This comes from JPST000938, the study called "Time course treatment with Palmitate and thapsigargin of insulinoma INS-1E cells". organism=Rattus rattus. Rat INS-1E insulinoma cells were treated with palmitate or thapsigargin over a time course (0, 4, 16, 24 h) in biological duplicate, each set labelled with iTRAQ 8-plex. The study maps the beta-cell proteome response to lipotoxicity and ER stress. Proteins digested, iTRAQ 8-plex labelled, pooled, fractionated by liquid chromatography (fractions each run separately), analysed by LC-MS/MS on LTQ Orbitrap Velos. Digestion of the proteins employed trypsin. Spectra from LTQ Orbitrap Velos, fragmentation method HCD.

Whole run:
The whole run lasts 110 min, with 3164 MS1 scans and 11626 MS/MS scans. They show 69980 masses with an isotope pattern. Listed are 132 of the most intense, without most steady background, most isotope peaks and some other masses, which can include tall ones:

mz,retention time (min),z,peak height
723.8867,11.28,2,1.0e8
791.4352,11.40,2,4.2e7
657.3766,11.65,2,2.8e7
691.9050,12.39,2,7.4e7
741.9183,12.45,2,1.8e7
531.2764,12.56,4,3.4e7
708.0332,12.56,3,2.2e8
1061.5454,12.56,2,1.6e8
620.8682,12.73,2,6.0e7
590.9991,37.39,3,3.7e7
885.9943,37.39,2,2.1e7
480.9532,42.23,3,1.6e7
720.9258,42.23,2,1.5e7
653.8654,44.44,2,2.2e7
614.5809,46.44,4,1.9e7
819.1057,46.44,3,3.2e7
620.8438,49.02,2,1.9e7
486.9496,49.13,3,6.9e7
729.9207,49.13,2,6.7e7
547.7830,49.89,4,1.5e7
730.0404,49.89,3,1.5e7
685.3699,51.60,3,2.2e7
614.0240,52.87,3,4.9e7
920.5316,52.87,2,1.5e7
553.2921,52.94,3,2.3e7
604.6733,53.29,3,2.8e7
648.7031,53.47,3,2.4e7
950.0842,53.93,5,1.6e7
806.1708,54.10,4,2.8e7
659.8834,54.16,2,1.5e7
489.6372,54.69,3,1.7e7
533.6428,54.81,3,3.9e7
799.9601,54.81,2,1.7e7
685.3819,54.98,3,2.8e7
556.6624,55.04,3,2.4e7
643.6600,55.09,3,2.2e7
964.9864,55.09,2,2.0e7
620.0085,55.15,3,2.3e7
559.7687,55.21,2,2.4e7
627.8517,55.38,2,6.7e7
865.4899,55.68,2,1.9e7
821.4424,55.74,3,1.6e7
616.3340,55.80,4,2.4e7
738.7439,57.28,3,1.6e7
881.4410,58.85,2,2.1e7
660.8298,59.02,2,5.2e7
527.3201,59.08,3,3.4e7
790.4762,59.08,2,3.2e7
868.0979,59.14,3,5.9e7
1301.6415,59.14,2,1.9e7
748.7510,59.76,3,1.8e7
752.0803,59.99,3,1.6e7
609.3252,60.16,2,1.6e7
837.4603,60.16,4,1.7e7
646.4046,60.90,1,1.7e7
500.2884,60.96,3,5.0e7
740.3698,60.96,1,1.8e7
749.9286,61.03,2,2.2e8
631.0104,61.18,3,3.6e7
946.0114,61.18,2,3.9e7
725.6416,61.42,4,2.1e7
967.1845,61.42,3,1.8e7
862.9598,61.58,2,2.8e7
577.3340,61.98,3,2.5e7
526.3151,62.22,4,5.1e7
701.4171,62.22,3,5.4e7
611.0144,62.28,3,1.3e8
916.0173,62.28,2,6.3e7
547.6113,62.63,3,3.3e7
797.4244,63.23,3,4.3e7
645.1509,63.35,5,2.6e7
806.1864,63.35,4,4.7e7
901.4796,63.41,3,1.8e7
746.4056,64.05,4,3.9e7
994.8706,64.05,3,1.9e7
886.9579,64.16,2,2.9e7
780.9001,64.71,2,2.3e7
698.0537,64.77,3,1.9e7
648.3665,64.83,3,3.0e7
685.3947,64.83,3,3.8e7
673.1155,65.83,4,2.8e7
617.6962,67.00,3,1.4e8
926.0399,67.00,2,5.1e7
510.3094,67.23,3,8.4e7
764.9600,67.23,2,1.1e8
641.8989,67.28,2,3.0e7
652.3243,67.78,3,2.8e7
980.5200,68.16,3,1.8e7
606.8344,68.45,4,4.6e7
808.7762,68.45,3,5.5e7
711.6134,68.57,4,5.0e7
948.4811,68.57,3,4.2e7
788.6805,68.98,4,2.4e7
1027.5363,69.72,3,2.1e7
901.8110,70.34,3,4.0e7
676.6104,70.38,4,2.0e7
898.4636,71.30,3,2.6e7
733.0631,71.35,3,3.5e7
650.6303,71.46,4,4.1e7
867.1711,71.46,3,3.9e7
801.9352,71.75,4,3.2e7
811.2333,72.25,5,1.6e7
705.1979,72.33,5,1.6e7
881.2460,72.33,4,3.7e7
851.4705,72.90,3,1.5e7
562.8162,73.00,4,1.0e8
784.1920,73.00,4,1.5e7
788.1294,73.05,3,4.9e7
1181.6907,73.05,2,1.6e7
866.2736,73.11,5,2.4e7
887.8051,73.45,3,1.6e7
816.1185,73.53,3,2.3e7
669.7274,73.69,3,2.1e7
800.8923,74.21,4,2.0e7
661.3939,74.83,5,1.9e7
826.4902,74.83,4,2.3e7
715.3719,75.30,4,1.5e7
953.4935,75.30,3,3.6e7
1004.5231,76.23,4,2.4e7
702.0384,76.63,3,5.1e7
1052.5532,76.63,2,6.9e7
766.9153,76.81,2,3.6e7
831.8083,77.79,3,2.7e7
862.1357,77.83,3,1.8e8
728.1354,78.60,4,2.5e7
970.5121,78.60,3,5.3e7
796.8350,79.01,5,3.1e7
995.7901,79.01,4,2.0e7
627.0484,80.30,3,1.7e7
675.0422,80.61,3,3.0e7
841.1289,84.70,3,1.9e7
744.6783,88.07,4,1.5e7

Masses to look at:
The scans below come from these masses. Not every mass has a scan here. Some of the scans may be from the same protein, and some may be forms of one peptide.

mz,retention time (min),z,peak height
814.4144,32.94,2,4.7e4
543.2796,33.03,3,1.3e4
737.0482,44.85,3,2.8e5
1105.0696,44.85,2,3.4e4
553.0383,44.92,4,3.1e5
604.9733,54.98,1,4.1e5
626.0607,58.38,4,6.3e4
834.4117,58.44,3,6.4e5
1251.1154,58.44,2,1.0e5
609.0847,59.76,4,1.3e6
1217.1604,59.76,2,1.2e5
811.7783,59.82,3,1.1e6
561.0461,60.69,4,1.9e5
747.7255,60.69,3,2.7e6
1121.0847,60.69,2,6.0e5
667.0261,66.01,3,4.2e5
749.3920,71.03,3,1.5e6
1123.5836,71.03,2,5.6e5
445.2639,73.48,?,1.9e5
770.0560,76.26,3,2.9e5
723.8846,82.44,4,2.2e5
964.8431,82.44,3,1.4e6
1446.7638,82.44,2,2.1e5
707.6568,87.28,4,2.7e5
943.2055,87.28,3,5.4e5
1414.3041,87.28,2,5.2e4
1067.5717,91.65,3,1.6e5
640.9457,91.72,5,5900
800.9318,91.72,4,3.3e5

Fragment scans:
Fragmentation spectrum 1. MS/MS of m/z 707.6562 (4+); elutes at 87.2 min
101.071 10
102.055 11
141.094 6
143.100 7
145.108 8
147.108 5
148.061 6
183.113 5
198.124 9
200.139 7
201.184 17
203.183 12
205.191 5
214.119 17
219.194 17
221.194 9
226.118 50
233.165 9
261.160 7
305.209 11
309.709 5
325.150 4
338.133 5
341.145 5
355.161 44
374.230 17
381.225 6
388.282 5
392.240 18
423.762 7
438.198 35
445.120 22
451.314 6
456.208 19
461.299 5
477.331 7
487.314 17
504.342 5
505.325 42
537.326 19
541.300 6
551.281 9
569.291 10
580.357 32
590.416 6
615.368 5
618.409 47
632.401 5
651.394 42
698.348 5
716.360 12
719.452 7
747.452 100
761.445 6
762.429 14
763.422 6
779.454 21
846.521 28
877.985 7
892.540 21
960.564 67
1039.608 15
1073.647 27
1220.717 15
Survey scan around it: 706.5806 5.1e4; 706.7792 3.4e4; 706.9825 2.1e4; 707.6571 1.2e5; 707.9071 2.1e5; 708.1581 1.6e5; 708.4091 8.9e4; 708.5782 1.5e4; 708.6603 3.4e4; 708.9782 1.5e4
Assignment: [+304.2054]-SLLEVNLFPQETLFLQAK[+304.2054]E (99%)
Ions assigned: y1 = 148.061, y2 = 580.357, y3 = 651.394, y4 = 779.454, y5 = 892.540, y6 = 1039.608, y12²⁺ = 877.985, b1 = 392.240, b2 = 505.325, b3 = 618.409, b4 = 747.452, b5 = 846.521, b6 = 960.564, b7 = 1073.647, b8 = 1220.717, y4-H2O = 761.445, y4-NH3 = 762.429, y4-H2O²⁺ = 381.225, b2-H2O = 487.314, a2 = 477.331, a3 = 590.416, a4 = 719.452, int. PQ-CO = 198.124, int. VN = 214.119, int. PQ = 226.118, int. LF-CO = 233.165, int. LF = 261.160, int. PQE = 355.161, int. PQET = 456.208, int. AK[+304.2054] = 504.342, int. PQETL = 569.291, int. QAK[+304.2054] = 632.401, int. PQETLF = 716.360, imm. Q = 101.071, imm. E = 102.055, whole tag = 305.209, y4-NH3 isotope = 763.422

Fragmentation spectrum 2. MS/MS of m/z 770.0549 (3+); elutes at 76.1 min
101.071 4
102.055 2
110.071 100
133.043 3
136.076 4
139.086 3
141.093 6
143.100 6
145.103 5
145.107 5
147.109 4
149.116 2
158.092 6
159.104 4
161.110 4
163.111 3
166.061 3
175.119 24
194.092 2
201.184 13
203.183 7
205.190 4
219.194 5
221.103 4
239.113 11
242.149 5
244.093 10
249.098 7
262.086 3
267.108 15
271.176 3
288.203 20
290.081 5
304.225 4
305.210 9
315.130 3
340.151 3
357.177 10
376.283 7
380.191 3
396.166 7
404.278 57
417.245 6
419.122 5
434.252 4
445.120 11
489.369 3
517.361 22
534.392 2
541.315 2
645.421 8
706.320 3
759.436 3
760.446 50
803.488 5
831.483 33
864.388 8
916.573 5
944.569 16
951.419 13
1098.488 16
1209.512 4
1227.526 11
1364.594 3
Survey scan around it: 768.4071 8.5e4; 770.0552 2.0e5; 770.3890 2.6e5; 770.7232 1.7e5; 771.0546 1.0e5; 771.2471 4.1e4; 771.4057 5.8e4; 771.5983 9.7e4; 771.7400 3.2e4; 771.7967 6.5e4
Assignment: [+304.2054]-VLQDAIHEFSGTC[+57.0215]EELR (99%)
Ions assigned: y1 = 175.119, y2 = 288.203, y3 = 417.245, y5 = 706.320, y7 = 864.388, y8 = 951.419, y9 = 1098.488, y10 = 1227.526, y11 = 1364.594, b1 = 404.278, b2 = 517.361, b3 = 645.421, b4 = 760.446, b5 = 831.483, b6 = 944.569, b7²⁺ = 541.315, y1-NH3 = 158.092, y2-NH3 = 271.176, y10-H2O = 1209.512, a1 = 376.283, a2 = 489.369, a5 = 803.488, a6 = 916.573, int. HE-CO = 239.113, int. LQ = 242.149, int. QD = 244.093, int. HE-H2O = 249.098, int. TC[+57.0215] = 262.086, int. HE = 267.108, int. C[+57.0215]E = 290.081, int. QDA = 315.130, int. LQD = 357.177, int. IHE = 380.191, int. C[+57.0215]EE = 419.122, imm. Q = 101.071, imm. E = 102.055, imm. H = 110.071, imm. C(cam) = 133.043, whole tag = 305.210

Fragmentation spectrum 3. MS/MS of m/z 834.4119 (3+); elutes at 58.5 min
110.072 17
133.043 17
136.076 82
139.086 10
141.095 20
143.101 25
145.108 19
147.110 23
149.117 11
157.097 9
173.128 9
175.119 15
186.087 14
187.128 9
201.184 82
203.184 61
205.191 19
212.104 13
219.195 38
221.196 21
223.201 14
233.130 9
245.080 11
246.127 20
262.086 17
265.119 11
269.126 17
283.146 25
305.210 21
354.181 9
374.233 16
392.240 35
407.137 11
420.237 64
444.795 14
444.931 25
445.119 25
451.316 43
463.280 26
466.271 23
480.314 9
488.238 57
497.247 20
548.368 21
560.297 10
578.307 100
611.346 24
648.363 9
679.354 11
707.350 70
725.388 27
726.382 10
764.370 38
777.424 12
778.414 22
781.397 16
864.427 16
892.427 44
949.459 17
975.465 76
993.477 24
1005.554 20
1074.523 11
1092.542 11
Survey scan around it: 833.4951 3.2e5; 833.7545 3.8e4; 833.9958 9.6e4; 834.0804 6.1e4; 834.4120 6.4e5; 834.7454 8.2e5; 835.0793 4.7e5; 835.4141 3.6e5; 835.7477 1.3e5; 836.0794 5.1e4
Assignment: [+304.2054]-SADEGQTVFYTC[+57.0215]INC[+57.0215]K[+304.2054] (99%)
Ions assigned: y1 = 451.316, y2 = 611.346, y3 = 725.388, b1 = 392.240, b2 = 463.280, b3 = 578.307, b4 = 707.350, b5 = 764.370, b6 = 892.427, b7 = 993.477, b8 = 1092.542, b3-H2O = 560.297, b7-H2O = 975.465, b8-H2O = 1074.523, a4 = 679.354, a6 = 864.427, imm. C(cam) = 133.043, imm. Y = 136.076, whole tag = 305.210, y3 isotope = 726.382

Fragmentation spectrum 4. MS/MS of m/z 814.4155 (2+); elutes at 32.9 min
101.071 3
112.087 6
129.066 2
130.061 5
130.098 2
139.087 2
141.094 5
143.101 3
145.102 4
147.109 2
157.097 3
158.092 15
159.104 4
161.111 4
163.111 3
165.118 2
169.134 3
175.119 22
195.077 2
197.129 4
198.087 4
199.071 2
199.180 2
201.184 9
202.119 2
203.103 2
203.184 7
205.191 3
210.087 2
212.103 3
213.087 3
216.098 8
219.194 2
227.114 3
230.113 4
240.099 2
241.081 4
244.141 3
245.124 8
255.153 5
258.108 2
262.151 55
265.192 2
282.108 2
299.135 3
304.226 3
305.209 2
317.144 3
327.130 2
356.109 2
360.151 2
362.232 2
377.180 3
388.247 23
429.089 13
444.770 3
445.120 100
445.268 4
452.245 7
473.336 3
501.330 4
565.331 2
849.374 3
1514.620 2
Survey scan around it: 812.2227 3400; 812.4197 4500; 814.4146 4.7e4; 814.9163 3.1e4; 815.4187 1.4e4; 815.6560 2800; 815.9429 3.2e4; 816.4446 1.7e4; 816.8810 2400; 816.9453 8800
Assignment: [+304.2054]-M[+15.9949]LLTNTQEDSR (99%)
Ions assigned: y1 = 175.119, y2 = 262.151, y3 = 377.180, y7 = 849.374, b1 = 452.245, b2 = 565.331, y1-NH3 = 158.092, y2-H2O = 244.141, y2-NH3 = 245.124, y3-NH3 = 360.151, b2-CH4SO = 501.330, int. TNT-H2O = 299.135, int. TNT = 317.144, imm. Q = 101.071, imm. R-NH3 = 112.087, whole tag = 305.209

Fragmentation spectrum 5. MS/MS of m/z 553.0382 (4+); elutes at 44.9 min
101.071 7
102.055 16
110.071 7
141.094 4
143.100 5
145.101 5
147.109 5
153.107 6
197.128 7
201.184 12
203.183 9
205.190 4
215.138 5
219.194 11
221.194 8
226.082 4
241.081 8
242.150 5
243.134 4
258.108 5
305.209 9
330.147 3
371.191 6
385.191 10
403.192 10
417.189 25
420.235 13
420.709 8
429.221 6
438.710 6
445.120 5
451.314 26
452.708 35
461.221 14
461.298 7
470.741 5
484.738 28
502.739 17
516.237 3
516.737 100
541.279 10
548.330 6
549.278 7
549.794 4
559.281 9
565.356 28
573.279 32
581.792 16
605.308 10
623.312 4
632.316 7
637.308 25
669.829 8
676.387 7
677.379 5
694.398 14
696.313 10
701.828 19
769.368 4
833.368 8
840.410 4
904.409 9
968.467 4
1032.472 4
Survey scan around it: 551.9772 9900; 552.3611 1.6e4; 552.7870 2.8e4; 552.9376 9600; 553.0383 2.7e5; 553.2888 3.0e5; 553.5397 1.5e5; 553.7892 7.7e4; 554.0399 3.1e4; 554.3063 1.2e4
Assignment: [+304.2054]-DEM[+15.9949]HAQLQELENK[+304.2054] (99%)
Ions assigned: y1 = 451.314, y2 = 565.356, y3 = 694.398, b1 = 420.235, b2 = 549.278, b3 = 696.313, b4 = 833.368, b4²⁺ = 417.189, b5 = 904.409, b5²⁺ = 452.708, b6 = 1032.472, b6²⁺ = 516.737, b7²⁺ = 573.279, b8²⁺ = 637.308, b9²⁺ = 701.828, y2-NH3 = 548.330, y3-H2O = 676.387, y3-NH3 = 677.379, b3-CH4SO = 632.316, b4-CH4SO = 769.368, b5-CH4SO = 840.410, b6-CH4SO = 968.467, int. EL-CO = 215.138, int. QL = 242.150, int. EL = 243.134, int. QE = 258.108, int. LQE = 371.191, imm. Q = 101.071, imm. E = 102.055, imm. H = 110.071, whole tag = 305.209

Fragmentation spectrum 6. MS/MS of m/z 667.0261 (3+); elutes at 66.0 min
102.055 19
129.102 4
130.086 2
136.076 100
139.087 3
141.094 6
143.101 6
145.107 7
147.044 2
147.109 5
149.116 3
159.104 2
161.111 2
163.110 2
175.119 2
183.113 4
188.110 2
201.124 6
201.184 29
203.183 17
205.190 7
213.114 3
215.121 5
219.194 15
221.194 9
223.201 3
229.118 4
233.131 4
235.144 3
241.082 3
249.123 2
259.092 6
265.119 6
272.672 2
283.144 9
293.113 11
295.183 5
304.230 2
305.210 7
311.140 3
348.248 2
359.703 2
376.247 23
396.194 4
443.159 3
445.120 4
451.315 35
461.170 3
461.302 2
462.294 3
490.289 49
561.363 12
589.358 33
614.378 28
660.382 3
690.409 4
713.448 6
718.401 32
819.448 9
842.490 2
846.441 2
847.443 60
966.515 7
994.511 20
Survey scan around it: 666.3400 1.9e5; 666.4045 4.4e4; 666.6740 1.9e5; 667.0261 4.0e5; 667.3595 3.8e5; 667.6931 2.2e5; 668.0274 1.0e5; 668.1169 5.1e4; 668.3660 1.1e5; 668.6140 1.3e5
Assignment: [+304.2054]-ANVEEFYEVYK[+304.2054] (99%)
Ions assigned: y1 = 451.315, y2 = 614.378, y3 = 713.448, y4 = 842.490, b1 = 376.247, b2 = 490.289, b3 = 589.358, b4 = 718.401, b5 = 847.443, b6 = 994.511, a2 = 462.294, a3 = 561.363, a4 = 690.409, a5 = 819.448, a6 = 966.515, int. VE-CO = 201.124, int. VE = 229.118, int. EE-H2O = 241.082, int. EE = 259.092, int. YE-CO = 265.119, int. FY-CO = 283.144, int. YE = 293.113, int. FY = 311.140, imm. E = 102.055, imm. Y = 136.076, whole tag = 305.210

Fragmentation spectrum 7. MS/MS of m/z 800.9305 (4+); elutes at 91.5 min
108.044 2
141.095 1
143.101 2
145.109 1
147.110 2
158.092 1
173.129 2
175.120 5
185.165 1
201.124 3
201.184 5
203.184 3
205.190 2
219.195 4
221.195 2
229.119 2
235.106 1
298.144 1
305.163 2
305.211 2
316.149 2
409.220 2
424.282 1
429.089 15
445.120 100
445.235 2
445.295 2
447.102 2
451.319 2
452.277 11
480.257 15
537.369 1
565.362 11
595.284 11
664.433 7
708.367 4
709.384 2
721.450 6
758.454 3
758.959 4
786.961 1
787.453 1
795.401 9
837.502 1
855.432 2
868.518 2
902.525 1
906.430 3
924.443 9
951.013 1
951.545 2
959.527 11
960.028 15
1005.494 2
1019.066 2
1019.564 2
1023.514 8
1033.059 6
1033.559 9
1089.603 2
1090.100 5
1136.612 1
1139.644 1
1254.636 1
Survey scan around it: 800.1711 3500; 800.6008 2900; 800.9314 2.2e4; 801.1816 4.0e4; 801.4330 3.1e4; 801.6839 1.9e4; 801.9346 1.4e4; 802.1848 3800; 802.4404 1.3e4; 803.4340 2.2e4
Assignment: [+304.2054]-FLVGFTNK[+304.2054]GTEDFIVESLDASFR (99%)
Ions assigned: y1 = 175.120, y3 = 409.220, y4 = 480.257, y5 = 595.284, y5²⁺ = 298.144, y6 = 708.367, y7 = 795.401, y8 = 924.443, y9 = 1023.514, y10 = 1136.612, b1 = 452.277, b2 = 565.362, b3 = 664.433, b4 = 721.450, b5 = 868.518, b8²⁺ = 758.454, b9²⁺ = 786.961, b10²⁺ = 837.502, b12²⁺ = 959.527, b13²⁺ = 1033.059, b14²⁺ = 1089.603, y1-NH3 = 158.092, y2-NH3 = 305.163, y8-H2O = 906.430, y9-H2O = 1005.494, b6-H2O = 951.545, b12-NH3²⁺ = 951.013, a1 = 424.282, a2 = 537.369, int. SL-CO = 173.129, int. SL = 201.124, int. VE = 229.119, int. SF = 235.106, int. VES = 316.149, whole tag = 305.211, b8²⁺ isotope = 758.959, b9²⁺ isotope = 787.453, b12²⁺ isotope = 960.028, b13²⁺ isotope = 1033.559, b14²⁺ isotope = 1090.100

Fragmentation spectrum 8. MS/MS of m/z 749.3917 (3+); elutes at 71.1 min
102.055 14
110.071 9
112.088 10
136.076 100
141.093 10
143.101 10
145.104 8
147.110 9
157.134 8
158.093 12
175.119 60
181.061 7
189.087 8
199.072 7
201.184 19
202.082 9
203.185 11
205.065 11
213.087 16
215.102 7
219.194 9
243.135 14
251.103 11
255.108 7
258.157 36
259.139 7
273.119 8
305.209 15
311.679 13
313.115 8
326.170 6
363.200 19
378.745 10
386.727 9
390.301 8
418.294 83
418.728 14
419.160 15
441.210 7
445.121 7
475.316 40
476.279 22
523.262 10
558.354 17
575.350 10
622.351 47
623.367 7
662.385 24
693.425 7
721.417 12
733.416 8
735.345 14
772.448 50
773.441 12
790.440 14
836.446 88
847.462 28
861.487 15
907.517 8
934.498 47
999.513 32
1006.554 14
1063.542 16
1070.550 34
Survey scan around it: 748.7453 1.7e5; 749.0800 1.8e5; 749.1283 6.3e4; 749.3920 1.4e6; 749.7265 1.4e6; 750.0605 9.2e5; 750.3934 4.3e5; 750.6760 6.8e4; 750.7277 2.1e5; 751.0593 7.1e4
Assignment: [+304.2054]-IGM[+15.9949]VDYALESGGASVISTR (99%)
Ions assigned: y1 = 175.119, y3 = 363.200, y4 = 476.279, y5 = 575.350, y6 = 662.385, y7 = 733.416, y8 = 790.440, y9 = 847.462, y10 = 934.498, y11 = 1063.542, b1 = 418.294, b2 = 475.316, b3 = 622.351, b4 = 721.417, b5 = 836.446, b6 = 999.513, b7 = 1070.550, y1-NH3 = 158.093, y2-H2O = 258.157, y2-NH3 = 259.139, y8-H2O²⁺ = 386.727, y11-H2O²⁺ = 523.262, b3-CH4SO = 558.354, b5-CH4SO = 772.448, b7-CH4SO = 1006.554, a1 = 390.301, a4 = 693.425, int. ST = 189.087, int. SGG = 202.082, int. GM[+15.9949] = 205.065, int. VD = 215.102, int. LE = 243.135, int. SGGA = 273.119, int. GM[+15.9949]VD = 419.160, imm. E = 102.055, imm. R-NH3 = 112.088, imm. Y = 136.076, whole tag = 305.209, b5-CH4SO isotope = 773.441

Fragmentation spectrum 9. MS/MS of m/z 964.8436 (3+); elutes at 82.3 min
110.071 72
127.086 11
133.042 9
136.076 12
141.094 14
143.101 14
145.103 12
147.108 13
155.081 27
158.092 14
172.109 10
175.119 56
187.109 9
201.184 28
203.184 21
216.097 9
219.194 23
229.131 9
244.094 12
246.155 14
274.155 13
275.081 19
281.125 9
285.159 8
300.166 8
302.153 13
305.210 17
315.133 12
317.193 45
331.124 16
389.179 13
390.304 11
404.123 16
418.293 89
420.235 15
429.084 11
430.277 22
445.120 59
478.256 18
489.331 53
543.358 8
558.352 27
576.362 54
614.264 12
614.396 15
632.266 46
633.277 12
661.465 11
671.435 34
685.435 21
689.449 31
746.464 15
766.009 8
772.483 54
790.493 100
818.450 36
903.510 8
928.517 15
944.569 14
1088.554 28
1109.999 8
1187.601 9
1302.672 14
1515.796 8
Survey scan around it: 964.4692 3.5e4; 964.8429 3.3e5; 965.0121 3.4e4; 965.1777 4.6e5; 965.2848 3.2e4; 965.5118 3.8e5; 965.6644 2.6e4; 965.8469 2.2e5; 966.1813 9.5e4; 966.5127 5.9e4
Assignment: [+304.2054]-LASLTPGFSGADVANVC[+57.0215]NEAALIAAR (99%)
Ions assigned: y1 = 175.119, y2 = 246.155, y3 = 317.193, y4 = 430.277, y5 = 543.358, y6 = 614.396, y7 = 685.435, y9 = 928.517, y10 = 1088.554, y11 = 1187.601, b1 = 418.293, b2 = 489.331, b3 = 576.362, b4 = 689.449, b5 = 790.493, b7 = 944.569, y1-NH3 = 158.092, y2-NH3 = 229.131, y3-NH3 = 300.166, b3-H2O = 558.352, b4-H2O = 671.435, b5-H2O = 772.483, a1 = 390.304, int. PG-CO = 127.086, int. PG = 155.081, int. SGA = 216.097, int. NE = 244.094, int. C[+57.0215]N = 275.081, int. VAN = 285.159, int. PGF = 302.153, int. NEA = 315.133, int. SGAD = 331.124, int. PGFS = 389.179, int. C[+57.0215]NE = 404.123, imm. C(cam) = 133.042, whole tag = 305.210

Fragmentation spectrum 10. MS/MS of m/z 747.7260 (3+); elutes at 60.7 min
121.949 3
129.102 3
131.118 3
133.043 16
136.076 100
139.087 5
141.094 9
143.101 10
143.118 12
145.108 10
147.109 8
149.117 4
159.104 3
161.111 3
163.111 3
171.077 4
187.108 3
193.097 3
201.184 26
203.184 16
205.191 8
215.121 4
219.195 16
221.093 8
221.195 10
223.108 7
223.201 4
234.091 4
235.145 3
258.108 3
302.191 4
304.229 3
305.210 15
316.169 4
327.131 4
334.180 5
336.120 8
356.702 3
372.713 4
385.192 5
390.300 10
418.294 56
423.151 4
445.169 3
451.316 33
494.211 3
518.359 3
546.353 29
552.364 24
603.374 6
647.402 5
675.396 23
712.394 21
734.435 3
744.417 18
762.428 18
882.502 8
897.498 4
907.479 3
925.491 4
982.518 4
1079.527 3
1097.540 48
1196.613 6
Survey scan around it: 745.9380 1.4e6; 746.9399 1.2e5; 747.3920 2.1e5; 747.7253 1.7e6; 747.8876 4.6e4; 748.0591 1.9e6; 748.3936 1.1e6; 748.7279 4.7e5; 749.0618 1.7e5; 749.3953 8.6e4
Assignment: [+304.2054]-IQESYGDVYGIC[+57.0215]TK[+304.2054] (99%)
Ions assigned: y1 = 451.316, y2 = 552.364, y3 = 712.394, y3²⁺ = 356.702, y5 = 882.502, b1 = 418.294, b2 = 546.353, b3 = 675.396, b4 = 762.428, b5 = 925.491, b6 = 982.518, b7 = 1097.540, b8 = 1196.613, b4-H2O = 744.417, b5-H2O = 907.479, b7-H2O = 1079.527, a1 = 390.300, a2 = 518.359, a3 = 647.402, a4 = 734.435, a5 = 897.498, int. YG-CO = 193.097, int. YG = 221.093, int. QE = 258.108, int. YGI = 334.180, int. YGD = 336.120, int. SYGD = 423.151, int. YGIC[+57.0215] = 494.211, imm. C(cam) = 133.043, imm. Y = 136.076, whole tag = 305.210

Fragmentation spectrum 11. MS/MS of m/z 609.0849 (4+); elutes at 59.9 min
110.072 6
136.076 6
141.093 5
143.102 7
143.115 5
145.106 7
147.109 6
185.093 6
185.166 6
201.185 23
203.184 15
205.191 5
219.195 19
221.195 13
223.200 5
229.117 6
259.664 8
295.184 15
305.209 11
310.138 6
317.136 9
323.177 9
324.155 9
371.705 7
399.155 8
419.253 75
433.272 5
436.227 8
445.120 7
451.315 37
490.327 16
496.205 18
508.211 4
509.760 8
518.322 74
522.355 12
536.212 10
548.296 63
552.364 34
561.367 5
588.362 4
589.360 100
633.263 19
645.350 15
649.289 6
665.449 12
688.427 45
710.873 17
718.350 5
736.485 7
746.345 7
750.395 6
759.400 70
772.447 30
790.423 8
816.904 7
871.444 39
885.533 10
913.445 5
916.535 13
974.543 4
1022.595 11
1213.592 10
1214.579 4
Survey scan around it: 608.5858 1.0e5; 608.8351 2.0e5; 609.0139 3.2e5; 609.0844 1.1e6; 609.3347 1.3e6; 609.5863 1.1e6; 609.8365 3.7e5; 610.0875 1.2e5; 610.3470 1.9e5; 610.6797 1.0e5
Assignment: [+304.2054]-NVAVLDPPDADHLYSAK[+304.2054] (99%)
Ions assigned: y1 = 451.315, y2 = 522.355, y4 = 772.447, y5 = 885.533, y6 = 1022.595, y10²⁺ = 710.873, y11²⁺ = 759.400, y12²⁺ = 816.904, b1 = 419.253, b2 = 518.322, b3 = 589.360, b4 = 688.427, b6 = 916.535, y11-H2O²⁺ = 750.395, a2 = 490.327, a3 = 561.367, int. LD = 229.117, int. DPP = 310.138, int. PDAD = 399.155, int. PPDAD = 496.205, int. PDADH = 536.212, int. PPDADH = 633.263, int. PDADHL = 649.289, imm. H = 110.072, imm. Y = 136.076, whole tag = 305.209

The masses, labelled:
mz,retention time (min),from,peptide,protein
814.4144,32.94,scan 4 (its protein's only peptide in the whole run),[+304.2054]-M[+15.9949]LLTNTQEDSR,Vps13d (rests on one peptide)
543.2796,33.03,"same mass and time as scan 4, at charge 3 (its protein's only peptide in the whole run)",[+304.2054]-M[+15.9949]LLTNTQEDSR,Vps13d (rests on one peptide)
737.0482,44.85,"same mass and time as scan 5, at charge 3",[+304.2054]-DEM[+15.9949]HAQLQELENK[+304.2054],Sun2
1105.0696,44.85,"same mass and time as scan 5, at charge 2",[+304.2054]-DEM[+15.9949]HAQLQELENK[+304.2054],Sun2
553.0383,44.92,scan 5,[+304.2054]-DEM[+15.9949]HAQLQELENK[+304.2054],Sun2
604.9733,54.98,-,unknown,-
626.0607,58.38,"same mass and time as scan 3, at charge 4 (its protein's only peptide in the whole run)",[+304.2054]-SADEGQTVFYTC[+57.0215]INC[+57.0215]K[+304.2054],Polr1h (rests on one peptide)
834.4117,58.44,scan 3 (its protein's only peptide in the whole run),[+304.2054]-SADEGQTVFYTC[+57.0215]INC[+57.0215]K[+304.2054],Polr1h (rests on one peptide)
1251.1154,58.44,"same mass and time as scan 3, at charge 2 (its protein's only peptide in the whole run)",[+304.2054]-SADEGQTVFYTC[+57.0215]INC[+57.0215]K[+304.2054],Polr1h (rests on one peptide)
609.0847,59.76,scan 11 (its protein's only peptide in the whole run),[+304.2054]-NVAVLDPPDADHLYSAK[+304.2054],Ccar1 (rests on one peptide)
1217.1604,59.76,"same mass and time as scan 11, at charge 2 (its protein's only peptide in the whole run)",[+304.2054]-NVAVLDPPDADHLYSAK[+304.2054],Ccar1 (rests on one peptide)
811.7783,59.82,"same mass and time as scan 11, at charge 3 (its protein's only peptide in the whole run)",[+304.2054]-NVAVLDPPDADHLYSAK[+304.2054],Ccar1 (rests on one peptide)
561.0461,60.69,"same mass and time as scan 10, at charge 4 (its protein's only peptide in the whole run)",[+304.2054]-IQESYGDVYGIC[+57.0215]TK[+304.2054],Atp2b1 (rests on one peptide)
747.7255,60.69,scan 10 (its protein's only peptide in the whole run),[+304.2054]-IQESYGDVYGIC[+57.0215]TK[+304.2054],Atp2b1 (rests on one peptide)
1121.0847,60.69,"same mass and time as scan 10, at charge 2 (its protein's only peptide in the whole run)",[+304.2054]-IQESYGDVYGIC[+57.0215]TK[+304.2054],Atp2b1 (rests on one peptide)
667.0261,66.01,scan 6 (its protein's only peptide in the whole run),[+304.2054]-ANVEEFYEVYK[+304.2054],Nme7 (rests on one peptide)
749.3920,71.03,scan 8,[+304.2054]-IGM[+15.9949]VDYALESGGASVISTR,Sun2
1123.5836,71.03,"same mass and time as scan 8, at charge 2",[+304.2054]-IGM[+15.9949]VDYALESGGASVISTR,Sun2
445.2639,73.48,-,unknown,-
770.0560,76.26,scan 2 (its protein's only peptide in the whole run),[+304.2054]-VLQDAIHEFSGTC[+57.0215]EELR,Ttc21b (rests on one peptide)
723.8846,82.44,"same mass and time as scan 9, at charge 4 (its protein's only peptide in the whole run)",[+304.2054]-LASLTPGFSGADVANVC[+57.0215]NEAALIAAR,Afg3l2 (rests on one peptide)
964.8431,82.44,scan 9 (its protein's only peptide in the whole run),[+304.2054]-LASLTPGFSGADVANVC[+57.0215]NEAALIAAR,Afg3l2 (rests on one peptide)
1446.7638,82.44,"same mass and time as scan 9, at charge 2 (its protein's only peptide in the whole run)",[+304.2054]-LASLTPGFSGADVANVC[+57.0215]NEAALIAAR,Afg3l2 (rests on one peptide)
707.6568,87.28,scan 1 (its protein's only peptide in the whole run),[+304.2054]-SLLEVNLFPQETLFLQAK[+304.2054]E,Faf1 (rests on one peptide)
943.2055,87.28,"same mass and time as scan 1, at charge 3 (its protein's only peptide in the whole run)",[+304.2054]-SLLEVNLFPQETLFLQAK[+304.2054]E,Faf1 (rests on one peptide)
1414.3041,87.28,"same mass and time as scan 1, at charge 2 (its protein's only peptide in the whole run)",[+304.2054]-SLLEVNLFPQETLFLQAK[+304.2054]E,Faf1 (rests on one peptide)
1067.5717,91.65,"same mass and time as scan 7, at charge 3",[+304.2054]-FLVGFTNK[+304.2054]GTEDFIVESLDASFR,Ssr1
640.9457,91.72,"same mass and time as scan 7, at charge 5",[+304.2054]-FLVGFTNK[+304.2054]GTEDFIVESLDASFR,Ssr1
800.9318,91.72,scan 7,[+304.2054]-FLVGFTNK[+304.2054]GTEDFIVESLDASFR,Ssr1

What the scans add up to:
- Scans 5 and 8: 2 peptides of Similar to SUN2 (Predicted), isoform CRA_a (Sun2, A6HST7, Rattus norvegicus). These scans cover residues 492-504 and 557-575 of its 730 residues.